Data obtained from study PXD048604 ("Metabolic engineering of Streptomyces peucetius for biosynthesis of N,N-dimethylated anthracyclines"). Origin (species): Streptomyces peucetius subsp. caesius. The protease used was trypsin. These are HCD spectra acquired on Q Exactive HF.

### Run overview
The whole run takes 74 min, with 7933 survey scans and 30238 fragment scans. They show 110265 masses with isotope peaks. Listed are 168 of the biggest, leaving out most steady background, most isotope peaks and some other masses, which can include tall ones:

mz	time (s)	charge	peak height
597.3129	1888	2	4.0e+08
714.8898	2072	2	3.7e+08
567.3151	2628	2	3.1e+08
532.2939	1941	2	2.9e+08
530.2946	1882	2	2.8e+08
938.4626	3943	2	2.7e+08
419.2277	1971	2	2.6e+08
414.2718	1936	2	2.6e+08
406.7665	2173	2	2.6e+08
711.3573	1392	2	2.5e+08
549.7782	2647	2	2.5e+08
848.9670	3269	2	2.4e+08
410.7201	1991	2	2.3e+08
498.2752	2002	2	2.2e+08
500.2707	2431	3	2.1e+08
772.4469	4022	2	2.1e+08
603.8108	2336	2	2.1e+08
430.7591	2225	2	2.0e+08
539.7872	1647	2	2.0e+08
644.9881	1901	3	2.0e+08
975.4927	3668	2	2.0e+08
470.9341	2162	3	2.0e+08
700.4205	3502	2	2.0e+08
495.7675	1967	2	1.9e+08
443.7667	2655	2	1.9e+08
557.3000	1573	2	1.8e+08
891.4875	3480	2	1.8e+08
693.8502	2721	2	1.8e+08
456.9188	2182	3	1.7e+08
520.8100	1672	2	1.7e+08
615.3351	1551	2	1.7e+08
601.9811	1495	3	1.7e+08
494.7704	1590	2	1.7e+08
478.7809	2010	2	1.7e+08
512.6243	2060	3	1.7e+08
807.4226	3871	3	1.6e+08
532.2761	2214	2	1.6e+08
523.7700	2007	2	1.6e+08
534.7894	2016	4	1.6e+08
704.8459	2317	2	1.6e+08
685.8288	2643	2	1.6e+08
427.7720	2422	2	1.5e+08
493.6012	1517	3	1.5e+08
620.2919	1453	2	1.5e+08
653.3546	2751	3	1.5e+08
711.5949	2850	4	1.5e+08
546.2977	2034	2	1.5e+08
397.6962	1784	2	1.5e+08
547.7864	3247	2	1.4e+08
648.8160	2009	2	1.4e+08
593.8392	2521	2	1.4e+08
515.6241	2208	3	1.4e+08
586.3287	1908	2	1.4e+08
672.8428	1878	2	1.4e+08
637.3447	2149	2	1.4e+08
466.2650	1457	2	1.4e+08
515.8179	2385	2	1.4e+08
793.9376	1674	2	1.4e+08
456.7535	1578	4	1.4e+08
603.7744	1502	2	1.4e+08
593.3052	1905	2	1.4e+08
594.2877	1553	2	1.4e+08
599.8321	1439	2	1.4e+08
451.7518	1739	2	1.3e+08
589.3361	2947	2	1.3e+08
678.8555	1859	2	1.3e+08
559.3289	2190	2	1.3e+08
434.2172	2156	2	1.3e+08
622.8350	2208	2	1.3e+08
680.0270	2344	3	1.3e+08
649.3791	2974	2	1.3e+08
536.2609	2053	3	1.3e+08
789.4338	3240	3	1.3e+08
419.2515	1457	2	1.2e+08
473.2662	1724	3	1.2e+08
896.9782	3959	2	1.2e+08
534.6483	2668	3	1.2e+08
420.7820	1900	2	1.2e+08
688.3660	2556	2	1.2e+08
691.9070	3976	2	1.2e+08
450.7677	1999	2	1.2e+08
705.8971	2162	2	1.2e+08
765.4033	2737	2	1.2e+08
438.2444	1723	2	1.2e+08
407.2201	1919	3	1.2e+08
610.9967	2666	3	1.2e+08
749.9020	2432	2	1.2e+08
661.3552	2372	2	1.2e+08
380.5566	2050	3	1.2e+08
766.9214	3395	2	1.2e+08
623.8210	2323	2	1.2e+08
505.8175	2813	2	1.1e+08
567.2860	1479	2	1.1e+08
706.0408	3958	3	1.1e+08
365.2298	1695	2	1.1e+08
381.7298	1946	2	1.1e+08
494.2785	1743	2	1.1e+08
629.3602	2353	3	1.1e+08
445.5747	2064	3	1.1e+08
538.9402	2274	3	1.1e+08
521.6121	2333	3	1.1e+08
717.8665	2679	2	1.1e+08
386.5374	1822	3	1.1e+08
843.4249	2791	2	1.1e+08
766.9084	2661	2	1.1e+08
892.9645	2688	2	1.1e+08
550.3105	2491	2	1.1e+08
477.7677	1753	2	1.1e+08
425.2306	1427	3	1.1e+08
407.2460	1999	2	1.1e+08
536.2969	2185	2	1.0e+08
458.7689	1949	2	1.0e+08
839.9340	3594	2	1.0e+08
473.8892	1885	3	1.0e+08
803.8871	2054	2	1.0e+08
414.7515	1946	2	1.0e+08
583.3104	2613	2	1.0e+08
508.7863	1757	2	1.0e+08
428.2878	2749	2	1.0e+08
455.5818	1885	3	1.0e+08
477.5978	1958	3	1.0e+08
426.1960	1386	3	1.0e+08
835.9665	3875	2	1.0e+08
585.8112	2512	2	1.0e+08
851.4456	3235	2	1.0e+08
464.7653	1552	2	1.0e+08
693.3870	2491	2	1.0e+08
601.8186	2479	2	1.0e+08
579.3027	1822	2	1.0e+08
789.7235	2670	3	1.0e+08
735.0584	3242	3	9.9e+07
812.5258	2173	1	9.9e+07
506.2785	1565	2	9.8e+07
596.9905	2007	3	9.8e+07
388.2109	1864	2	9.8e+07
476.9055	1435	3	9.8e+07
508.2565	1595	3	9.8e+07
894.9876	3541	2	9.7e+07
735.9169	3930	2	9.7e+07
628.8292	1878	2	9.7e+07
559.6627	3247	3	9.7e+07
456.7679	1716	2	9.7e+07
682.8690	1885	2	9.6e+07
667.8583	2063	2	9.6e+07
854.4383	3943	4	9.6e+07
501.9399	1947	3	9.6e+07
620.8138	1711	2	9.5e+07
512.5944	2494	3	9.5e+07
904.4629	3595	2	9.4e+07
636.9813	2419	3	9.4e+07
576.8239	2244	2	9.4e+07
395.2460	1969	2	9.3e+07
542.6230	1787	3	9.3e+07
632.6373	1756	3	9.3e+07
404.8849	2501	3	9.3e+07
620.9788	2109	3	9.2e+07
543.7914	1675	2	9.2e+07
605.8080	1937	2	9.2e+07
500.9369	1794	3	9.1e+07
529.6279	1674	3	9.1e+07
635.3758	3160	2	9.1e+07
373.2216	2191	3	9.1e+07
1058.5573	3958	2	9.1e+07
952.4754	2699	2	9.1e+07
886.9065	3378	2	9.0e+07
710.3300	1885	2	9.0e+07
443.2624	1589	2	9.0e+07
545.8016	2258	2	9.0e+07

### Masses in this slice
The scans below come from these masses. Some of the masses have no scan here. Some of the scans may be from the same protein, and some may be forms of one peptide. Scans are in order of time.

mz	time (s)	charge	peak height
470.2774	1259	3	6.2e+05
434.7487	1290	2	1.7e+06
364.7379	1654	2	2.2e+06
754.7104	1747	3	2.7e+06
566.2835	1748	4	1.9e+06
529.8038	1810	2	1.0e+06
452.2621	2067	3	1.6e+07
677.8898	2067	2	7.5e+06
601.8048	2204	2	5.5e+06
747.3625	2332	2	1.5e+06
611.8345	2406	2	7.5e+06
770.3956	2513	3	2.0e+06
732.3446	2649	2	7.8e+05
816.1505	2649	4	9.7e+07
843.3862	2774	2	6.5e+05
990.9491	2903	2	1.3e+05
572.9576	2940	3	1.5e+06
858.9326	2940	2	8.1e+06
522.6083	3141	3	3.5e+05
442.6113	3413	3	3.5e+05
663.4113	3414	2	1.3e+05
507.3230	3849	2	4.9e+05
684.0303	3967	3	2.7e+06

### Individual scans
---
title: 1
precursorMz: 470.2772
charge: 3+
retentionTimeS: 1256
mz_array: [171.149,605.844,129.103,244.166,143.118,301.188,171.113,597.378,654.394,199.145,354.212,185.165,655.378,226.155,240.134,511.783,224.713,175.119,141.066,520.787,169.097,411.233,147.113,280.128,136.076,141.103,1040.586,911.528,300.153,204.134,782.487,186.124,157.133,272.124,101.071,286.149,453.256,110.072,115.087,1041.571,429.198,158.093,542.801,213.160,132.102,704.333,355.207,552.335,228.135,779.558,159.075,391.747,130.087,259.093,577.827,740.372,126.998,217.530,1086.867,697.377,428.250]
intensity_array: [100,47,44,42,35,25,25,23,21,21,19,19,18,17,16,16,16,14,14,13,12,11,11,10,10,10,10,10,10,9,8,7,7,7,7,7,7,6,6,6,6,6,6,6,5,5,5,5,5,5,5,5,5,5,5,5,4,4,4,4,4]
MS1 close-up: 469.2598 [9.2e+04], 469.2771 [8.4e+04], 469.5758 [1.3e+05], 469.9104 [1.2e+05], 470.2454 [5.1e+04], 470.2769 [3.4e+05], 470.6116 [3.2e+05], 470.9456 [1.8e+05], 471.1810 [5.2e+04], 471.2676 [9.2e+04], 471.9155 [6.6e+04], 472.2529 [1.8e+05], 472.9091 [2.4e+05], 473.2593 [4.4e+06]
Putative peptide: VVGLEEKPK(+57.02)QPK, 0.55; VVGLEEK(+57.02)PKQPK, 0.20
Labelled peaks (best match): 147.11: y1+, 244.17: y2+, 654.39: y5+, 782.49: y6+, 391.75: y6++, 911.53: y7+, 520.79: y8++, 605.84: y10++, 655.38: y11++, 199.15: b2+, 129.10: y1-H2O+, 130.09: y1-NH3+, 226.16: y2-H2O+, 354.21: y3-H2O+, 511.78: y8-H2O++, 171.15: a2+, 300.15: int. GLE, 411.23: int. PK(+57.02)Q, 429.20: int. GLEE, 101.07: Imm-Q

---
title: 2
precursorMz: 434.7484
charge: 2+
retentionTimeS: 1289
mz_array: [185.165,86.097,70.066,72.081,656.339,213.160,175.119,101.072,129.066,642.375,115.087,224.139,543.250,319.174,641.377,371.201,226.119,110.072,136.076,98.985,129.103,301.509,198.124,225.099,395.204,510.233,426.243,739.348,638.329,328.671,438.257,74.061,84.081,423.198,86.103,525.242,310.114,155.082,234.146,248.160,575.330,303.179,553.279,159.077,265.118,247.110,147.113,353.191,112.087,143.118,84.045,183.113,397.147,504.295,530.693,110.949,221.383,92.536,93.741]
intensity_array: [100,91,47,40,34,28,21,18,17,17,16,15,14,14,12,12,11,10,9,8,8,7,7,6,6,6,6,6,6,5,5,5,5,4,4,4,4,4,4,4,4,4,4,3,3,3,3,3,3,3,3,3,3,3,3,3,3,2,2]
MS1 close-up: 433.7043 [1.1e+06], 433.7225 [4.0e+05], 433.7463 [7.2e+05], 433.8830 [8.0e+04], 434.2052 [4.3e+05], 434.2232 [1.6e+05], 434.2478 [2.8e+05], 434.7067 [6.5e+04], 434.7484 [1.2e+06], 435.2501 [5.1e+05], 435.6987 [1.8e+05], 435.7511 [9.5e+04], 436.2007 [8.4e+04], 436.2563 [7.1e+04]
Putative peptide: LVLGDHSK, 0.98
Labelled peaks: 147.11: y1+, 234.15: y2+, 371.20: y3+, 543.25: y5+, 656.34: y6+, 328.67: y6++, 213.16: b2+, 129.10: y1-H2O+, 353.19: y3-H2O+, 525.24: y5-H2O+, 638.33: y6-H2O+, 185.17: a2+, 225.10: int. HS, 310.11: int. GDH, 397.15: int. GDHS, 423.20: int. LGDH, 72.08: Imm-V, 84.08: Imm-K-NH3, 86.10: Imm-L/I, 110.07: Imm-H

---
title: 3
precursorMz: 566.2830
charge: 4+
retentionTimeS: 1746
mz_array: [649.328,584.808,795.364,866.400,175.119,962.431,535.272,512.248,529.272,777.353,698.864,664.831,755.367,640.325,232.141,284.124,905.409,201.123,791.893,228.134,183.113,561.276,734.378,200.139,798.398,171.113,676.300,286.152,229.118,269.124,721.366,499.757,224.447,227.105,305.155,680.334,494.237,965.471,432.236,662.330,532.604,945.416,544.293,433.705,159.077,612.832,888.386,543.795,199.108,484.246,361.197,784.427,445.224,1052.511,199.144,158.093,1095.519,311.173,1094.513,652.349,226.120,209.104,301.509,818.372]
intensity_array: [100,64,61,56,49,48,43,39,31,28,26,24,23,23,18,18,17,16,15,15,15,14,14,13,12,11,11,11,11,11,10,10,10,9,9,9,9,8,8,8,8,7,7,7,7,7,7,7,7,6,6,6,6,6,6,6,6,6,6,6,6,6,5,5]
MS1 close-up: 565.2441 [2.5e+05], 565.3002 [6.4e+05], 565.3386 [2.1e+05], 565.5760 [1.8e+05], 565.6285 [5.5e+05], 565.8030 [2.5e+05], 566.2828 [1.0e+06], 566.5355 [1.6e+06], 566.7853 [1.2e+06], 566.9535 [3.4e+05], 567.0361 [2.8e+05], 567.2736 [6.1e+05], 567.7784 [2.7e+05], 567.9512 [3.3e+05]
Putative peptide: ERPEPADAVEVASRPEPQER, 0.99
Labelled peaks: 175.12: y1+, 529.27: y4+, 755.37: y6+, 499.76: y8++, 535.27: y9++, 584.81: y10++, 649.33: y11++, 698.86: y12++, 734.38: y13++, 791.89: y14++, 286.15: b2+, 512.25: b4+, 305.16: b5++, 680.33: b6+, 795.36: b7+, 866.40: b8+, 433.71: b8++, 965.47: b9+, 1094.51: b10+, 158.09: y1-NH3+, 1052.51: y9-NH3+, 640.33: y11-H2O++, 269.12: b2-NH3+, 494.24: b4-H2O+, 662.33: b6-H2O+, 777.35: b7-H2O+, 159.08: int. AS, 171.11: int. AV, 199.11: int. PE-CO, 201.12: int. VE-CO, 226.12: int. PQ, 227.11: int. PE, 229.12: int. VE, 284.12: int. PAD, 1095.52: b10+ isotope

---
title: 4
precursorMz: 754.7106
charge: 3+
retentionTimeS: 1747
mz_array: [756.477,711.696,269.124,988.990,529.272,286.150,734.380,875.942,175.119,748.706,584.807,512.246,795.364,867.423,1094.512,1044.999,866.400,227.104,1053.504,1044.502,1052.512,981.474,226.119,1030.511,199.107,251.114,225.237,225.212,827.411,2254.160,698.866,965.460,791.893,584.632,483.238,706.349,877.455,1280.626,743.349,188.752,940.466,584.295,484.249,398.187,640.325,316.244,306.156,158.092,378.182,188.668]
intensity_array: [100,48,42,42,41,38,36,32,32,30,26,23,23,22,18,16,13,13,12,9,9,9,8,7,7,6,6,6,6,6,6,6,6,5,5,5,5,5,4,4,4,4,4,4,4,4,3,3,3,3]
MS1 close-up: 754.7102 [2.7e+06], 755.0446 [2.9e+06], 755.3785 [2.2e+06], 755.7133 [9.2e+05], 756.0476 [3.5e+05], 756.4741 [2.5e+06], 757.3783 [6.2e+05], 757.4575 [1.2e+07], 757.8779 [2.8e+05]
The same neutral mass as scan 3, at another charge and at about the same time. The peaks in common include that scan's b9+, b10+, y1+, y4+, y10++, y12++, y13++ and y14++.
Putative peptide: ERPEPADAVEVASRPEPQER, 0.99
Labelled peaks: 175.12: y1+, 529.27: y4+, 584.81: y10++, 698.87: y12++, 734.38: y13++, 791.89: y14++, 827.41: y15++, 875.94: y16++, 940.47: y17++, 988.99: y18++, 711.70: y19+++, 286.15: b2+, 512.25: b4+, 795.36: b7+, 398.19: b7++, 866.40: b8+, 965.46: b9+, 483.24: b9++, 1094.51: b10+, 867.42: b16++, 1044.50: b19++, 158.09: y1-NH3+, 981.47: y8-NH3+, 1052.51: y9-NH3+, 1280.63: y11-NH3+, 640.33: y11-H2O++, 269.12: b2-NH3+, 484.25: a4+, 748.71: prec-H2O+++, 199.11: int. PE-CO, 226.12: int. PQ, 227.10: int. PE, 1045.00: b19++ isotope

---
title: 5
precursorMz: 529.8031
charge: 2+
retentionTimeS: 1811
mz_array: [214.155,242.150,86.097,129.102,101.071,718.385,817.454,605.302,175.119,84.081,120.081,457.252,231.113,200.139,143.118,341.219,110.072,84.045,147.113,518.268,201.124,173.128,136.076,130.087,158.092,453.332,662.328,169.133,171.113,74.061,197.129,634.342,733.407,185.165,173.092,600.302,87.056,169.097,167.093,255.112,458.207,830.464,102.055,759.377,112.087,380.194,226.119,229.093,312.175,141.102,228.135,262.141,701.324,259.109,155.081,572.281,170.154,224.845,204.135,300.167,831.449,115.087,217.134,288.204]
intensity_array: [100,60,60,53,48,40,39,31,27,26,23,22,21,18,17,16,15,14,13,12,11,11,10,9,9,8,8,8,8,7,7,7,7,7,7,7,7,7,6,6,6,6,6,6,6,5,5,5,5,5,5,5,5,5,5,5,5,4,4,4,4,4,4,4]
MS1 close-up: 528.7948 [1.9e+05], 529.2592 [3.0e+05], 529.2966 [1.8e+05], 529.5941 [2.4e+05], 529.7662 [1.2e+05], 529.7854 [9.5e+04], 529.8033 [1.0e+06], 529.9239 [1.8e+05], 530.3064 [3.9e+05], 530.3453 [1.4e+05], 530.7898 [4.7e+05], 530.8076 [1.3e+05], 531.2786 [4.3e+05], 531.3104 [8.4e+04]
Putative peptide: (+57.02)-ALVLSGGAGTR, 0.65
Labelled peaks: 175.12: y1+, 518.27: y6+, 605.30: y7+, 718.39: y8+, 817.45: y9+, 242.15: b2+, 341.22: b3+, 158.09: y1-NH3+, 101.07: a1+, 214.16: a2+, 173.13: int. LS-CO, 201.12: int. LS, 74.06: Imm-T, 86.10: Imm-L/I, 112.09: Imm-R-NH3

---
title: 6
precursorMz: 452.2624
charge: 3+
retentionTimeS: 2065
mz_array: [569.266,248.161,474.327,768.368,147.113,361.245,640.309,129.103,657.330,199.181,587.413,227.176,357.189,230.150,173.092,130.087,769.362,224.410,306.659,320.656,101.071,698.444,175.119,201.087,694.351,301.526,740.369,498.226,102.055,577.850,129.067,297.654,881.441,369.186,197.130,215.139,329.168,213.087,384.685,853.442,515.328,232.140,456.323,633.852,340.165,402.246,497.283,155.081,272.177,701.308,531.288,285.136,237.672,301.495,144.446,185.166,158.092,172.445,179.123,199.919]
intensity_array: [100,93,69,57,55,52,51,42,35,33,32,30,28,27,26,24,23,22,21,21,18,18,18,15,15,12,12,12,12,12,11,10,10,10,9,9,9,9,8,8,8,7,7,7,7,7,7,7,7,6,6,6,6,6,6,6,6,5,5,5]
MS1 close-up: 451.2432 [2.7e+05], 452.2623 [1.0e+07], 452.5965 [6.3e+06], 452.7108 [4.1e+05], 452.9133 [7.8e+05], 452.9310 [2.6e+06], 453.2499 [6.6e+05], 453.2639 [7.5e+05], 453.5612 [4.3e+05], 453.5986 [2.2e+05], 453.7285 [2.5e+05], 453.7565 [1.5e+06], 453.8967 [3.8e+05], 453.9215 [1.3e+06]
Putative peptide: AERPDAQILLTK, 0.99
Labelled peaks: 147.11: y1+, 248.16: y2+, 361.25: y3+, 474.33: y4+, 237.67: y4++, 587.41: y5+, 577.85: y10++, 201.09: b2+, 357.19: b3+, 569.27: b5+, 285.14: b5++, 640.31: b6+, 320.66: b6++, 768.37: b7+, 384.69: b7++, 881.44: b8+, 129.10: y1-H2O+, 130.09: y1-NH3+, 230.15: y2-H2O+, 456.32: y4-H2O+, 698.44: y6-NH3+, 633.85: y11-NH3++, 340.17: b3-NH3+, 173.09: a2+, 740.37: a7+, 197.13: int. LT-H2O, 199.18: int. IL-CO, 213.09: int. PD, 215.14: int. LT, 227.18: int. IL, 369.19: int. RPD, 101.07: Imm-Q, 102.06: Imm-E

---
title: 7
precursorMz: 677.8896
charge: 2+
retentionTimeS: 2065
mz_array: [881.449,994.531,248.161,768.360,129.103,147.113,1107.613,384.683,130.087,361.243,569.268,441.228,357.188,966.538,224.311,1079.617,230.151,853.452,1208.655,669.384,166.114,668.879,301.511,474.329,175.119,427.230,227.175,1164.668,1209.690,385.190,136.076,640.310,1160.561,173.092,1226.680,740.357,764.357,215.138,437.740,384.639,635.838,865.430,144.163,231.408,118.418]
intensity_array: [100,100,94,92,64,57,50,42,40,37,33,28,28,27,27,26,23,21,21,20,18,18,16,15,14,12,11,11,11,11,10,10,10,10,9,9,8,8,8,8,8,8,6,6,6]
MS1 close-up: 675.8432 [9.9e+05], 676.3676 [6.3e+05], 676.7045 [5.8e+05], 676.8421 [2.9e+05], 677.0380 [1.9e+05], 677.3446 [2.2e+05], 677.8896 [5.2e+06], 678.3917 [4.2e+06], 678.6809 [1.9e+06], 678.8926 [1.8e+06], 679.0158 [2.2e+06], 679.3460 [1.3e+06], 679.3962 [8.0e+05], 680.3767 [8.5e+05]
The same neutral mass as scan 6, at another charge and at about the same time. Shared peaks include that scan's b6+, b7+, b7++, b8+, y1+, y2+, y3+ and y4+.
Putative peptide: AERPDAQILLTK, 0.99
Labelled peaks: 147.11: y1+, 248.16: y2+, 361.24: y3+, 474.33: y4+, 357.19: b3+, 569.27: b5+, 640.31: b6+, 768.36: b7+, 384.68: b7++, 881.45: b8+, 441.23: b8++, 994.53: b9+, 1107.61: b10+, 1208.66: b11+, 129.10: y1-H2O+, 130.09: y1-NH3+, 230.15: y2-H2O+, 173.09: a2+, 853.45: a8+, 966.54: a9+, 1079.62: a10+, 668.88: prec-H2O++, 215.14: int. LT, 227.18: int. IL, 669.38: prec-H2O++ isotope

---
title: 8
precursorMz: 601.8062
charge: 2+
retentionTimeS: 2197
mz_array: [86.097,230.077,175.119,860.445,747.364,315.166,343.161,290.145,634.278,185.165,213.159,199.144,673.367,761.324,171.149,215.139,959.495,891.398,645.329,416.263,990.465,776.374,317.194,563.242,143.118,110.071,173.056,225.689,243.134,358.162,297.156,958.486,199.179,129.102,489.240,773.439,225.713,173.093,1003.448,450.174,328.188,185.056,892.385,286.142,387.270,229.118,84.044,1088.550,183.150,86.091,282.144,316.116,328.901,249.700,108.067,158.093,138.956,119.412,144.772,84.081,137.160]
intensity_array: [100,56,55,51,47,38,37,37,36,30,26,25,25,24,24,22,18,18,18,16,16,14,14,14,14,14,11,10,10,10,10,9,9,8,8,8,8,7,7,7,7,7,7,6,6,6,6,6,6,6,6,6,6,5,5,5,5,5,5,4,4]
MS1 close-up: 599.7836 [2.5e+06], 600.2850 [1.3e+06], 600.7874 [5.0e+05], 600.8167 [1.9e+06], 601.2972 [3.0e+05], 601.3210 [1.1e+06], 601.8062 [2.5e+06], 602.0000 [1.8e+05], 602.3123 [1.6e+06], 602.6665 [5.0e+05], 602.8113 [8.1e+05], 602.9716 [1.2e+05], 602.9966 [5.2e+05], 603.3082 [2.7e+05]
Putative peptide: DGGIILATGDDR, 0.99
Labelled peaks: 175.12: y1+, 290.15: y2+, 563.24: y5+, 634.28: y6+, 747.36: y7+, 860.45: y8+, 173.06: b2+, 230.08: b3+, 343.16: b4+, 158.09: y1-NH3+, 315.17: a4+, 173.09: int. AT, 86.10: Imm-L/I
Likely co-fragmented peptide: IVVNMGVGDAAR, charge 2, m/z 601.32; its peaks: 213.16: b2+, 317.19: y3+, 489.24: y5+, 645.33: y7+, 776.37: y8+, 1088.55: y11+

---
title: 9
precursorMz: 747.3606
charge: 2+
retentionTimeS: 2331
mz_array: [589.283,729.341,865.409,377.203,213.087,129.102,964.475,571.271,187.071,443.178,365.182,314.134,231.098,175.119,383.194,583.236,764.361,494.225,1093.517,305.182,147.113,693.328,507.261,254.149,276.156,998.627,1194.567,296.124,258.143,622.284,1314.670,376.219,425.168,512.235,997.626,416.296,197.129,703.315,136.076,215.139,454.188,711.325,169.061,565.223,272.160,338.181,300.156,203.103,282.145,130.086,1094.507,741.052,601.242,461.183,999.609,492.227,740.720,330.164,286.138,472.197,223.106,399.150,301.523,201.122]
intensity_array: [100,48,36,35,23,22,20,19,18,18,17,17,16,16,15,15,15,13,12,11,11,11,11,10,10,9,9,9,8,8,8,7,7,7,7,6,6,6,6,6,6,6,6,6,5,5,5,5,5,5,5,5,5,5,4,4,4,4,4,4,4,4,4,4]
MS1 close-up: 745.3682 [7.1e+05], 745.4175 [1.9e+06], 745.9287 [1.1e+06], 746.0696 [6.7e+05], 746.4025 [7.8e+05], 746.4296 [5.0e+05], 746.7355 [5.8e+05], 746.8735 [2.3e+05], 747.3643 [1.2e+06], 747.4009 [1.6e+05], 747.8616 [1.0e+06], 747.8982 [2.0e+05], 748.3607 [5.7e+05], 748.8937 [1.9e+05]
Putative peptide: EGLTEVTAADMASAK, 0.99
Labelled peaks: 147.11: y1+, 305.18: y3+, 376.22: y4+, 507.26: y5+, 622.28: y6+, 693.33: y7+, 764.36: y8+, 865.41: y9+, 964.48: y10+, 1093.52: y11+, 1194.57: y12+, 187.07: b2+, 300.16: b3+, 129.10: y1-H2O+, 130.09: y1-NH3+, 201.12: y2-NH3+, 169.06: b2-H2O+, 282.15: b3-H2O+, 383.19: b4-H2O+, 512.24: b5-H2O+, 272.16: a3+, 197.13: int. LT-H2O, 203.10: int. TE-CO, 213.09: int. TE-H2O, 215.14: int. LT, 231.10: int. TE, 330.16: int. TEV

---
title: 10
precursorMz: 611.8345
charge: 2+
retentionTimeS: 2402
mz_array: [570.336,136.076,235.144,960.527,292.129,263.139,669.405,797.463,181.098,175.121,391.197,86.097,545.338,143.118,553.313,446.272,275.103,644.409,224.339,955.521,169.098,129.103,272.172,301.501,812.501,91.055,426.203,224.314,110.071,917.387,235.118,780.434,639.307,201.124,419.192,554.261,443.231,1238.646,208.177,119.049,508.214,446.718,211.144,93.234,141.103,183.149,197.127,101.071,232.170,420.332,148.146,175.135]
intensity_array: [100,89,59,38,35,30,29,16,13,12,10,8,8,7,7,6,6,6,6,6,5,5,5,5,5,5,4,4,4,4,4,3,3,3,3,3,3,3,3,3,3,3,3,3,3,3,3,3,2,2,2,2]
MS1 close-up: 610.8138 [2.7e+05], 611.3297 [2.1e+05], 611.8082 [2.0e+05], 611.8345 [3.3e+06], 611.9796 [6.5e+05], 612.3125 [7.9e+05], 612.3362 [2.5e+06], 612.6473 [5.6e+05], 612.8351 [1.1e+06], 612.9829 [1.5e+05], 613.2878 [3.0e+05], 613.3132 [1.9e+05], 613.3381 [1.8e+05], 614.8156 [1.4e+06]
Putative peptide: YVYQVPLANR, 0.99
Labelled peaks: 175.12: y1+, 570.34: y5+, 669.41: y6+, 797.46: y7+, 960.53: y8+, 263.14: b2+, 426.20: b3+, 554.26: b4+, 553.31: y5-NH3+, 780.43: y7-NH3+, 235.14: a2+, 183.15: int. PL-CO, 197.13: int. VP, 211.14: int. PL, 292.13: int. YQ, 391.20: int. VYQ, 86.10: Imm-L/I, 101.07: Imm-Q, 136.08: Imm-Y

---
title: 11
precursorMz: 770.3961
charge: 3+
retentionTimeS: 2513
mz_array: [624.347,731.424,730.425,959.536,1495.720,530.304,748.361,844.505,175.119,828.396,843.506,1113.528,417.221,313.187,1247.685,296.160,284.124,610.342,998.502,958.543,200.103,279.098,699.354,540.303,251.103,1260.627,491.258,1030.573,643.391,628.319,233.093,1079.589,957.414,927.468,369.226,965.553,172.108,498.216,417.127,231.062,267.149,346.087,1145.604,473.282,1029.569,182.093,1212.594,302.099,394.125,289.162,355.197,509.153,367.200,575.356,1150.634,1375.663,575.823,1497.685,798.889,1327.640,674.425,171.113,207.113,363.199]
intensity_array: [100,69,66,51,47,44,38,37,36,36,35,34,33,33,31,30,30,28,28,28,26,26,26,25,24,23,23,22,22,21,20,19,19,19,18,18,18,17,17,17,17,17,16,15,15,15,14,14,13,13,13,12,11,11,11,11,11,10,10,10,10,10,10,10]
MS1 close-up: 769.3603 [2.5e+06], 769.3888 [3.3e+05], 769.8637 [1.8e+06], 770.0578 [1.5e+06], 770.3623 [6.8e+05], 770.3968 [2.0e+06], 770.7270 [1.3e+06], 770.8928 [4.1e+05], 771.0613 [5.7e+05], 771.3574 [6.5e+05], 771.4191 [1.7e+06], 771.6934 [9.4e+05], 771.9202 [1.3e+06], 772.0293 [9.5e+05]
Putative peptide: QALASAGLTPADVDAVEAHGTGTR as its M+1 isotope, 0.90
Labelled peaks: 175.12: y1+, 491.26: y5+, 628.32: y6+, 699.35: y7+, 828.40: y8+, 927.47: y9+, 998.50: y10+, 1113.53: y11+, 1212.59: y12+, 1495.72: y15+, 748.36: y15++, 798.89: y16++, 200.10: b2+, 313.19: b3+, 182.09: b2-H2O+, 296.16: b3-NH3+, 367.20: b4-NH3+, 172.11: a2+, 284.12: int. PAD, 498.22: int. PADVD

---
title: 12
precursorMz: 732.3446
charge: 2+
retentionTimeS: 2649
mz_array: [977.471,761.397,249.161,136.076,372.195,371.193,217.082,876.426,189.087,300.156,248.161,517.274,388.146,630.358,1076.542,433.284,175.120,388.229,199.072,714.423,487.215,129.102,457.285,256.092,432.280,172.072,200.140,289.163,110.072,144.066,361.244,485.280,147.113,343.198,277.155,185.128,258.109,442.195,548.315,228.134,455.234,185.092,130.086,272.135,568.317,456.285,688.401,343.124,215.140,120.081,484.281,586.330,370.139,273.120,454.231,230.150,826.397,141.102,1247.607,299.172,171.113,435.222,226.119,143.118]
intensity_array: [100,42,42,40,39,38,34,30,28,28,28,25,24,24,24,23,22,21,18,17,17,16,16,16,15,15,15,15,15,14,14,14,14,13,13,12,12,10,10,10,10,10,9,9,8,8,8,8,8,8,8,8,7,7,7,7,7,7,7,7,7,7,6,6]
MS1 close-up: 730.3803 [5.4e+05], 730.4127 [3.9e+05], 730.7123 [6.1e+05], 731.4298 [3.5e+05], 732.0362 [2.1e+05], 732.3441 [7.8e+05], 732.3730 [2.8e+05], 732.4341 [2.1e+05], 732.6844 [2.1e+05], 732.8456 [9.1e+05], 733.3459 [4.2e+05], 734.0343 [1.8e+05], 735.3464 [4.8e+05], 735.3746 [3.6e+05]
Putative peptide: DTGNVTDMLEVNR, 0.99
Labelled peaks: 175.12: y1+, 289.16: y2+, 388.23: y3+, 517.27: y4+, 630.36: y5+, 761.40: y6+, 876.43: y7+, 977.47: y8+, 1076.54: y9+, 1247.61: y11+, 217.08: b2+, 388.15: b4+, 487.22: b5+, 272.14: y2-NH3+, 372.20: y6-H2O++, 199.07: b2-H2O+, 256.09: b3-H2O+, 370.14: b4-H2O+, 189.09: a2+, 172.07: int. GN, 273.12: int. TGN

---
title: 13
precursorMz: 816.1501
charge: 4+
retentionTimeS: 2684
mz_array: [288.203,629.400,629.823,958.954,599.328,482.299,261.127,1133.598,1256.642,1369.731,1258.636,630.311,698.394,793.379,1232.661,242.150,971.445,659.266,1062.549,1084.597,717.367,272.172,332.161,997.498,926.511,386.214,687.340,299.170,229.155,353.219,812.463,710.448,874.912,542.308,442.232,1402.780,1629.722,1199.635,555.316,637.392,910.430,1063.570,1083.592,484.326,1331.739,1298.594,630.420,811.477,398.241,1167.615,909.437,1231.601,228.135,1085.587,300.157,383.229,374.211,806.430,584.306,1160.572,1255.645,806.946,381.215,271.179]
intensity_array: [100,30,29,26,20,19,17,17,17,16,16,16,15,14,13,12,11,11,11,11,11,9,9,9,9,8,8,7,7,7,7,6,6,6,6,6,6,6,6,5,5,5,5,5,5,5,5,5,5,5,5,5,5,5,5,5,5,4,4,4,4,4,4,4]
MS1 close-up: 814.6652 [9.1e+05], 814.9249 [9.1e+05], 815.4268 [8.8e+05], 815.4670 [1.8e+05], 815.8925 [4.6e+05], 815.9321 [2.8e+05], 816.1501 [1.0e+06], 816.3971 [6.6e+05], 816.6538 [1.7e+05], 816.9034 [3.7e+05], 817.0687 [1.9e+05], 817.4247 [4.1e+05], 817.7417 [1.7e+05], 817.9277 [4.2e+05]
Putative peptide: none found
Part of the spectrum fits: LM(+15.99)LGDGTNIVGGVNPR, charge 2, m/z 814.93; its peaks: 261.13: b2+, 272.17: y2+, 374.21: b3+, 386.21: y3+, 542.31: y5+, 599.33: y6+, 698.39: y7+, 811.48: y8+, 1083.59: y11+, 1255.65: y13+

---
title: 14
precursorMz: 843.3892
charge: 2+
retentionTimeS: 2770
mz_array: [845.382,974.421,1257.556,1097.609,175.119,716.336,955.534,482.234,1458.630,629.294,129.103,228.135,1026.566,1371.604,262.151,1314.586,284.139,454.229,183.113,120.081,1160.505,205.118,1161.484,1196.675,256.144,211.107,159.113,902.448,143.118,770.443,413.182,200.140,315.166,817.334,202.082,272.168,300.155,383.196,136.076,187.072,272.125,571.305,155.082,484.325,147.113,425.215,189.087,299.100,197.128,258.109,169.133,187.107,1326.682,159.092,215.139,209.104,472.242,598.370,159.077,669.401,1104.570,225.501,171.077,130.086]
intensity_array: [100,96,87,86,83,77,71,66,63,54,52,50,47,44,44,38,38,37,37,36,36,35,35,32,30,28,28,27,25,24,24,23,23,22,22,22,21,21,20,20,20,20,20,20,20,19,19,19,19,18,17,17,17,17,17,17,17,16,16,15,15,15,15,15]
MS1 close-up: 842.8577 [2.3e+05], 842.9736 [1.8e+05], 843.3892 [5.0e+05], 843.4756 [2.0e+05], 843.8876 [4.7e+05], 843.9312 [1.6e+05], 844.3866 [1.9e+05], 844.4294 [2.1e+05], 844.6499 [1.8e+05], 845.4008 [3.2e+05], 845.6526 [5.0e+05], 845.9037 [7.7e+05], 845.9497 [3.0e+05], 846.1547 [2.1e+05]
Putative peptide: LNSGGPWEESFGYSR, 0.90
Labelled peaks: 175.12: y1+, 262.15: y2+, 425.22: y3+, 482.23: y4+, 716.34: y6+, 845.38: y7+, 974.42: y8+, 1160.51: y9+, 1257.56: y10+, 1314.59: y11+, 1371.60: y12+, 1458.63: y13+, 228.14: b2+, 315.17: b3+, 211.11: b2-NH3+, 200.14: a2+, 155.08: int. GP, 202.08: int. NS, 256.14: int. PW-CO, 284.14: int. PW, 413.18: int. PWE, 120.08: Imm-F, 136.08: Imm-Y, 159.09: Imm-W

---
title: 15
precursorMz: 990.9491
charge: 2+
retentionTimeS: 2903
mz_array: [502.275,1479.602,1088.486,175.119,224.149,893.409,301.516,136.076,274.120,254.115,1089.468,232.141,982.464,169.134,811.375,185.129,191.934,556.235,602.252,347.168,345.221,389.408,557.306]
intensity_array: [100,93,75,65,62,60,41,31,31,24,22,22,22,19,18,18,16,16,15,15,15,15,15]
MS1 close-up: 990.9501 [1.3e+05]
Putative peptide: SWLWRDEDEFDQAQR, 0.90
Labelled peaks: 175.12: y1+, 502.28: y4+, 893.41: y7+, 274.12: b2+, 1088.49: b8+, 1479.60: b11+

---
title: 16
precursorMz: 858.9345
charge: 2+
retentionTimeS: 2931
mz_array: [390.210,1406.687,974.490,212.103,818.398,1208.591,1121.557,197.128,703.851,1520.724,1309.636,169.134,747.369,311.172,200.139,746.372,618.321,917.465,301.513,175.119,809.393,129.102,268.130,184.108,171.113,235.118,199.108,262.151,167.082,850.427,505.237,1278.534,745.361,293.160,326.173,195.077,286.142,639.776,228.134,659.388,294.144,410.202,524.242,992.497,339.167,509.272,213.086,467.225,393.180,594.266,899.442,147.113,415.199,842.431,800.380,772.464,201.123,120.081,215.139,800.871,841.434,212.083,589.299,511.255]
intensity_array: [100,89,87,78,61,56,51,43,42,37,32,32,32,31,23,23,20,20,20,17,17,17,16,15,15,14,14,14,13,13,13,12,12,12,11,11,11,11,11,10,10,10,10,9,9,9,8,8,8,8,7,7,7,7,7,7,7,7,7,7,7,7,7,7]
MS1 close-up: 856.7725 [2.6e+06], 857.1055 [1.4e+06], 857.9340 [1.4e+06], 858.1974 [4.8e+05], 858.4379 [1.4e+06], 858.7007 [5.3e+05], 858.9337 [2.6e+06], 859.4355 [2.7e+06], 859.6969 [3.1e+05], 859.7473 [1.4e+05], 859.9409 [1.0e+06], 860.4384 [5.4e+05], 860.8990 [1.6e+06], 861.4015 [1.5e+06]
Putative peptide: VPNPTSFGVAELDGTGR, 0.99
Labelled peaks: 175.12: y1+, 390.21: y4+, 505.24: y5+, 618.32: y6+, 747.37: y7+, 818.40: y8+, 917.47: y9+, 974.49: y10+, 1121.56: y11+, 1208.59: y12+, 1309.64: y13+, 1406.69: y14+, 703.85: y14++, 1520.72: y15+, 809.39: y16++, 197.13: b2+, 311.17: b3+, 509.27: b5+, 293.16: b3-H2O+, 294.14: b3-NH3+, 169.13: a2+, 171.11: int. VA, 184.11: int. PN-CO, 199.11: int. PT, 212.10: int. PN, 228.13: int. GVA, 268.13: int. PTS-H2O, 286.14: int. PTS, 410.20: int. PNPT, 589.30: int. PTSFGV, 120.08: Imm-F

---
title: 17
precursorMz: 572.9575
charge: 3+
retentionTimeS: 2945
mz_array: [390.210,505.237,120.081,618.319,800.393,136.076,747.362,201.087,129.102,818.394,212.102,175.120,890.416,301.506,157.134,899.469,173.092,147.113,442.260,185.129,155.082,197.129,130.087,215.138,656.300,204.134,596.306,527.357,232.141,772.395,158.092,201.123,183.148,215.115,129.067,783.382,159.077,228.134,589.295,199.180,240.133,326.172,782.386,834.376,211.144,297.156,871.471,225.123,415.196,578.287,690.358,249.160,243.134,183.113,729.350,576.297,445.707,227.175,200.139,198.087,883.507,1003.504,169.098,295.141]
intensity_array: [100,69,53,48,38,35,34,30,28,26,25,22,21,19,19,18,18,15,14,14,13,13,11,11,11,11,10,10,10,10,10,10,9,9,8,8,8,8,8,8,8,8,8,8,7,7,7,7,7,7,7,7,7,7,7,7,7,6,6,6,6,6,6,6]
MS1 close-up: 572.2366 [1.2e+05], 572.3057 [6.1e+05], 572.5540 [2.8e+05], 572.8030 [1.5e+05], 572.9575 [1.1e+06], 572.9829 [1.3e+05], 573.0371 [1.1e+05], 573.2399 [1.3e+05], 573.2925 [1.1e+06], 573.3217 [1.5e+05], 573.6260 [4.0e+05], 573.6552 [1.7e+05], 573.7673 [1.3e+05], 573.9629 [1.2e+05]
The same neutral mass as scan 16, at another charge and at about the same time. Shared peaks include that scan's b2+, y1+, y4+, y5+, y6+, y7+ and y8+.
Putative peptide: VPNPTSFGVAELDGTGR, 0.99
Labelled peaks: 175.12: y1+, 232.14: y2+, 390.21: y4+, 505.24: y5+, 618.32: y6+, 747.36: y7+, 818.39: y8+, 197.13: b2+, 596.31: b6+, 800.39: b8+, 899.47: b9+, 158.09: y1-NH3+, 215.12: y2-NH3+, 729.35: y7-H2O+, 578.29: b6-H2O+, 782.39: b8-H2O+, 772.40: a8+, 871.47: a9+, 159.08: int. GT, 173.09: int. AE-CO, 201.09: int. AE, 212.10: int. PN, 215.14: int. EL-CO, 225.12: int. EL-H2O, 228.13: int. GVA, 243.13: int. EL, 589.30: int. PTSFGV, 120.08: Imm-F

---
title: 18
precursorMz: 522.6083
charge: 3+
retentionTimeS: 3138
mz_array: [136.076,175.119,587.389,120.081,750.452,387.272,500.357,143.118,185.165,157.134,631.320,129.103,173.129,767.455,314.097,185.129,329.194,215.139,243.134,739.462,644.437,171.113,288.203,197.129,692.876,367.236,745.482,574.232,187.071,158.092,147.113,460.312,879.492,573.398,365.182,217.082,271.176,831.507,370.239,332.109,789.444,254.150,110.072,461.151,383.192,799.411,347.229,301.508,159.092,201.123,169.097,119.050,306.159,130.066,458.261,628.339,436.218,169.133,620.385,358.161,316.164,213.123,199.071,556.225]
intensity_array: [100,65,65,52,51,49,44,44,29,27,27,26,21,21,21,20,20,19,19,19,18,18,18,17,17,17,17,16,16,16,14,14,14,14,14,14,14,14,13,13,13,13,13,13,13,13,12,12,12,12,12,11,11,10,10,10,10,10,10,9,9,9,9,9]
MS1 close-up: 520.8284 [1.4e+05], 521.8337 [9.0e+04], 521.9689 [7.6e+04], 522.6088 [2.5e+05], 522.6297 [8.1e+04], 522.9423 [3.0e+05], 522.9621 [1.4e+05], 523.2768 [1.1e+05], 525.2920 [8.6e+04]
Putative peptide: IEDSEIEYSIVLR, 0.99
Labelled peaks: 175.12: y1+, 288.20: y2+, 387.27: y3+, 500.36: y4+, 587.39: y5+, 750.45: y6+, 879.49: y7+, 243.13: b2+, 358.16: b3+, 574.23: b5+, 158.09: y1-NH3+, 271.18: y2-NH3+, 556.23: b5-H2O+, 215.14: a2+, 314.10: int. EDS-H2O, 332.11: int. EDS, 461.15: int. EDSE, 136.08: Imm-Y

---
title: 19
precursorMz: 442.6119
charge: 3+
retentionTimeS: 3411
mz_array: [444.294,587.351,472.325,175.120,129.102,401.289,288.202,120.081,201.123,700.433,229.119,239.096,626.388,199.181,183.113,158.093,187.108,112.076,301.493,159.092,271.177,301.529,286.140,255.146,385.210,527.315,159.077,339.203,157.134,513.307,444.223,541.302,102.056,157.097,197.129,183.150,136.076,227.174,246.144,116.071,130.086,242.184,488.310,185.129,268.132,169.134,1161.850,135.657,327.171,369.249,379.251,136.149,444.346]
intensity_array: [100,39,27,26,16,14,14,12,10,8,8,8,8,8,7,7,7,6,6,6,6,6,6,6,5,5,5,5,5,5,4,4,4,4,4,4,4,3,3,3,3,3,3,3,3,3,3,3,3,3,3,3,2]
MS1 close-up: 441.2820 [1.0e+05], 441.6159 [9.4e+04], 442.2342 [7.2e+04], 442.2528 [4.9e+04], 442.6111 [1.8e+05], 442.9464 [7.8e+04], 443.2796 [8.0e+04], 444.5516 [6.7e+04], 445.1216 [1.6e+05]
Putative peptide: LKEVGVLDALLR, 0.98
Labelled peaks: 175.12: y1+, 288.20: y2+, 401.29: y3+, 472.33: y4+, 587.35: y5+, 700.43: y6+, 242.18: b2+, 527.32: b5+, 626.39: b6+, 158.09: y1-NH3+, 271.18: y2-NH3+, 286.14: int. EVG, 369.25: int. VGVL, 385.21: int. EVGV, 102.06: Imm-E

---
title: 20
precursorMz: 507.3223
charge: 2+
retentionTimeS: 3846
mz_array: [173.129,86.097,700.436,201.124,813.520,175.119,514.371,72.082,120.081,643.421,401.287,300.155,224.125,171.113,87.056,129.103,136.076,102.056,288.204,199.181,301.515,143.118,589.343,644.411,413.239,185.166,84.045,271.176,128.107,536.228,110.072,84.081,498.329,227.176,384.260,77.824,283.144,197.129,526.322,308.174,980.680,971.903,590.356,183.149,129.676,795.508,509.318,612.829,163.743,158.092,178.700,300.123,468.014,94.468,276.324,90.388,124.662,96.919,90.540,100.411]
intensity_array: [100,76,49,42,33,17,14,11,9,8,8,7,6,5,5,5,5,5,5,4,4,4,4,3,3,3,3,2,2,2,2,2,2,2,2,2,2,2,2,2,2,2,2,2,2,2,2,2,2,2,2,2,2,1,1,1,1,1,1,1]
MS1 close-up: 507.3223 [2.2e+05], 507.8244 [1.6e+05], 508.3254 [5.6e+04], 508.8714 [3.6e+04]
Putative peptide: SLLGELLIR, 0.99
Labelled peaks: 175.12: y1+, 288.20: y2+, 401.29: y3+, 514.37: y4+, 643.42: y5+, 700.44: y6+, 813.52: y7+, 201.12: b2+, 158.09: y1-NH3+, 271.18: y2-NH3+, 384.26: y3-NH3+, 795.51: y7-H2O+, 173.13: a2+, 143.12: int. LG-CO, 171.11: int. LG, 199.18: int. LL-CO, 227.18: int. LL, 300.16: int. LGE, 413.24: int. LLGE, 84.05: Imm-E-H2O, 86.10: Imm-L/I, 102.06: Imm-E

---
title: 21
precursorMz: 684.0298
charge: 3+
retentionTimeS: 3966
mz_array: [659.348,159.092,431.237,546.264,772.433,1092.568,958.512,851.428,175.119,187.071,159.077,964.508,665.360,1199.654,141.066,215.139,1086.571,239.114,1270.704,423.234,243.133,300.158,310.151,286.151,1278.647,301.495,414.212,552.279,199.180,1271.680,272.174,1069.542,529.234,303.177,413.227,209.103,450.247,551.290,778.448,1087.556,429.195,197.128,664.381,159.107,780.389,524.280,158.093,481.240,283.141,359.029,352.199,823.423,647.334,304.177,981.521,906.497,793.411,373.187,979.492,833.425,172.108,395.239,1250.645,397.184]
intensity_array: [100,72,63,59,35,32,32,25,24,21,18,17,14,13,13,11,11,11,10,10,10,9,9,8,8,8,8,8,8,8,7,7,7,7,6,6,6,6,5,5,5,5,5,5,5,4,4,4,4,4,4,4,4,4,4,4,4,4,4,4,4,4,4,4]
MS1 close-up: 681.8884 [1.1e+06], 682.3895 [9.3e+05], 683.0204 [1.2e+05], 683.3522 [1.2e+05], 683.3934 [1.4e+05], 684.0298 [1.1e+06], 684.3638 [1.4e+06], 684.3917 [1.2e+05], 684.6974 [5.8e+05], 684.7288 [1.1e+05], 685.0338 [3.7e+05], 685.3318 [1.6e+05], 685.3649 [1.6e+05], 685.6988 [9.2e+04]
Putative peptide: GELEITHAIQWLIDQQR, 0.99
Labelled peaks: 175.12: y1+, 303.18: y2+, 431.24: y3+, 546.26: y4+, 659.35: y5+, 772.43: y6+, 958.51: y7+, 1086.57: y8+, 1199.65: y9+, 187.07: b2+, 300.16: b3+, 429.20: b4+, 780.39: b7+, 851.43: b8+, 964.51: b9+, 1092.57: b10+, 1278.65: b11+, 158.09: y1-NH3+, 286.15: y2-NH3+, 413.23: y3-H2O+, 414.21: y3-NH3+, 529.23: y4-NH3+, 1069.54: y8-NH3+, 159.08: a2+, 197.13: int. IT-H2O, 209.10: int. HA, 215.14: int. IT, 239.11: int. TH, 243.13: int. EL, 310.15: int. THA, 352.20: int. ITH, 423.23: int. ITHA, 450.25: int. HAIQ, 481.24: int. EITH, 159.09: Imm-W

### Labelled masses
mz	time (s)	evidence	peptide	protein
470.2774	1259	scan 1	VVGLEEKPK(+57.02)QPK (uncertain)	Glucose-1-phosphate thymidylyltransferase (A0ABY6I525), if the peptide is right
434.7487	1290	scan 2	LVLGDHSK	Glucose-1-phosphate thymidylyltransferase (A0ABY6I525)
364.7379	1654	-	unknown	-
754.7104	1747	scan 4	ERPEPADAVEVASRPEPQER	-
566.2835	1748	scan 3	ERPEPADAVEVASRPEPQER	-
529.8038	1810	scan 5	(+57.02)-ALVLSGGAGTR (uncertain)	Glucose-1-phosphate thymidylyltransferase (A0ABY6I525), if the peptide is right
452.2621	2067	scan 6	AERPDAQILLTK	Glucose-1-phosphate thymidylyltransferase (A0ABY6I525)
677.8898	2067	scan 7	AERPDAQILLTK	Glucose-1-phosphate thymidylyltransferase (A0ABY6I525)
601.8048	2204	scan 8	DGGIILATGDDR	-
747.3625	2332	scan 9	EGLTEVTAADMASAK	-
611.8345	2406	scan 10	YVYQVPLANR	-
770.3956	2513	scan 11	QALASAGLTPADVDAVEAHGTGTR as its M+1 isotope	-
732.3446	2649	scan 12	DTGNVTDMLEVNR	Glucose-1-phosphate thymidylyltransferase (A0ABY6I525)
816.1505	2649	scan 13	unknown	-
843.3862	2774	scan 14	LNSGGPWEESFGYSR	-
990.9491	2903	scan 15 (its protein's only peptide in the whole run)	SWLWRDEDEFDQAQR	DUF402 domain-containing protein (A0ABY6IB00) (rests on one peptide)
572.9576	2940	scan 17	VPNPTSFGVAELDGTGR	Glucose-1-phosphate thymidylyltransferase (A0ABY6I525)
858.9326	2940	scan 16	VPNPTSFGVAELDGTGR	Glucose-1-phosphate thymidylyltransferase (A0ABY6I525)
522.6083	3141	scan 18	IEDSEIEYSIVLR	Glucose-1-phosphate thymidylyltransferase (A0ABY6I525)
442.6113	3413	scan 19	LKEVGVLDALLR	-
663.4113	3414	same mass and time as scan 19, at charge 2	LKEVGVLDALLR	-
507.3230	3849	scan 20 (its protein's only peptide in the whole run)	SLLGELLIR	MarR family transcriptional regulator (A0ABY6IA32) (rests on one peptide)
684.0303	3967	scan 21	GELEITHAIQWLIDQQR	Glucose-1-phosphate thymidylyltransferase (A0ABY6I525)

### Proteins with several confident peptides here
- Scans 2, 6, 7, 12, 16, 17, 18 and 21: 6 peptides of Glucose-1-phosphate thymidylyltransferase (OGH68_11775, A0ABY6I525). These scans cover residues 123-151, 191-207, 220-232, 298-310 and 343-350 of its 355 residues. Scans 1 and 5 may belong here too.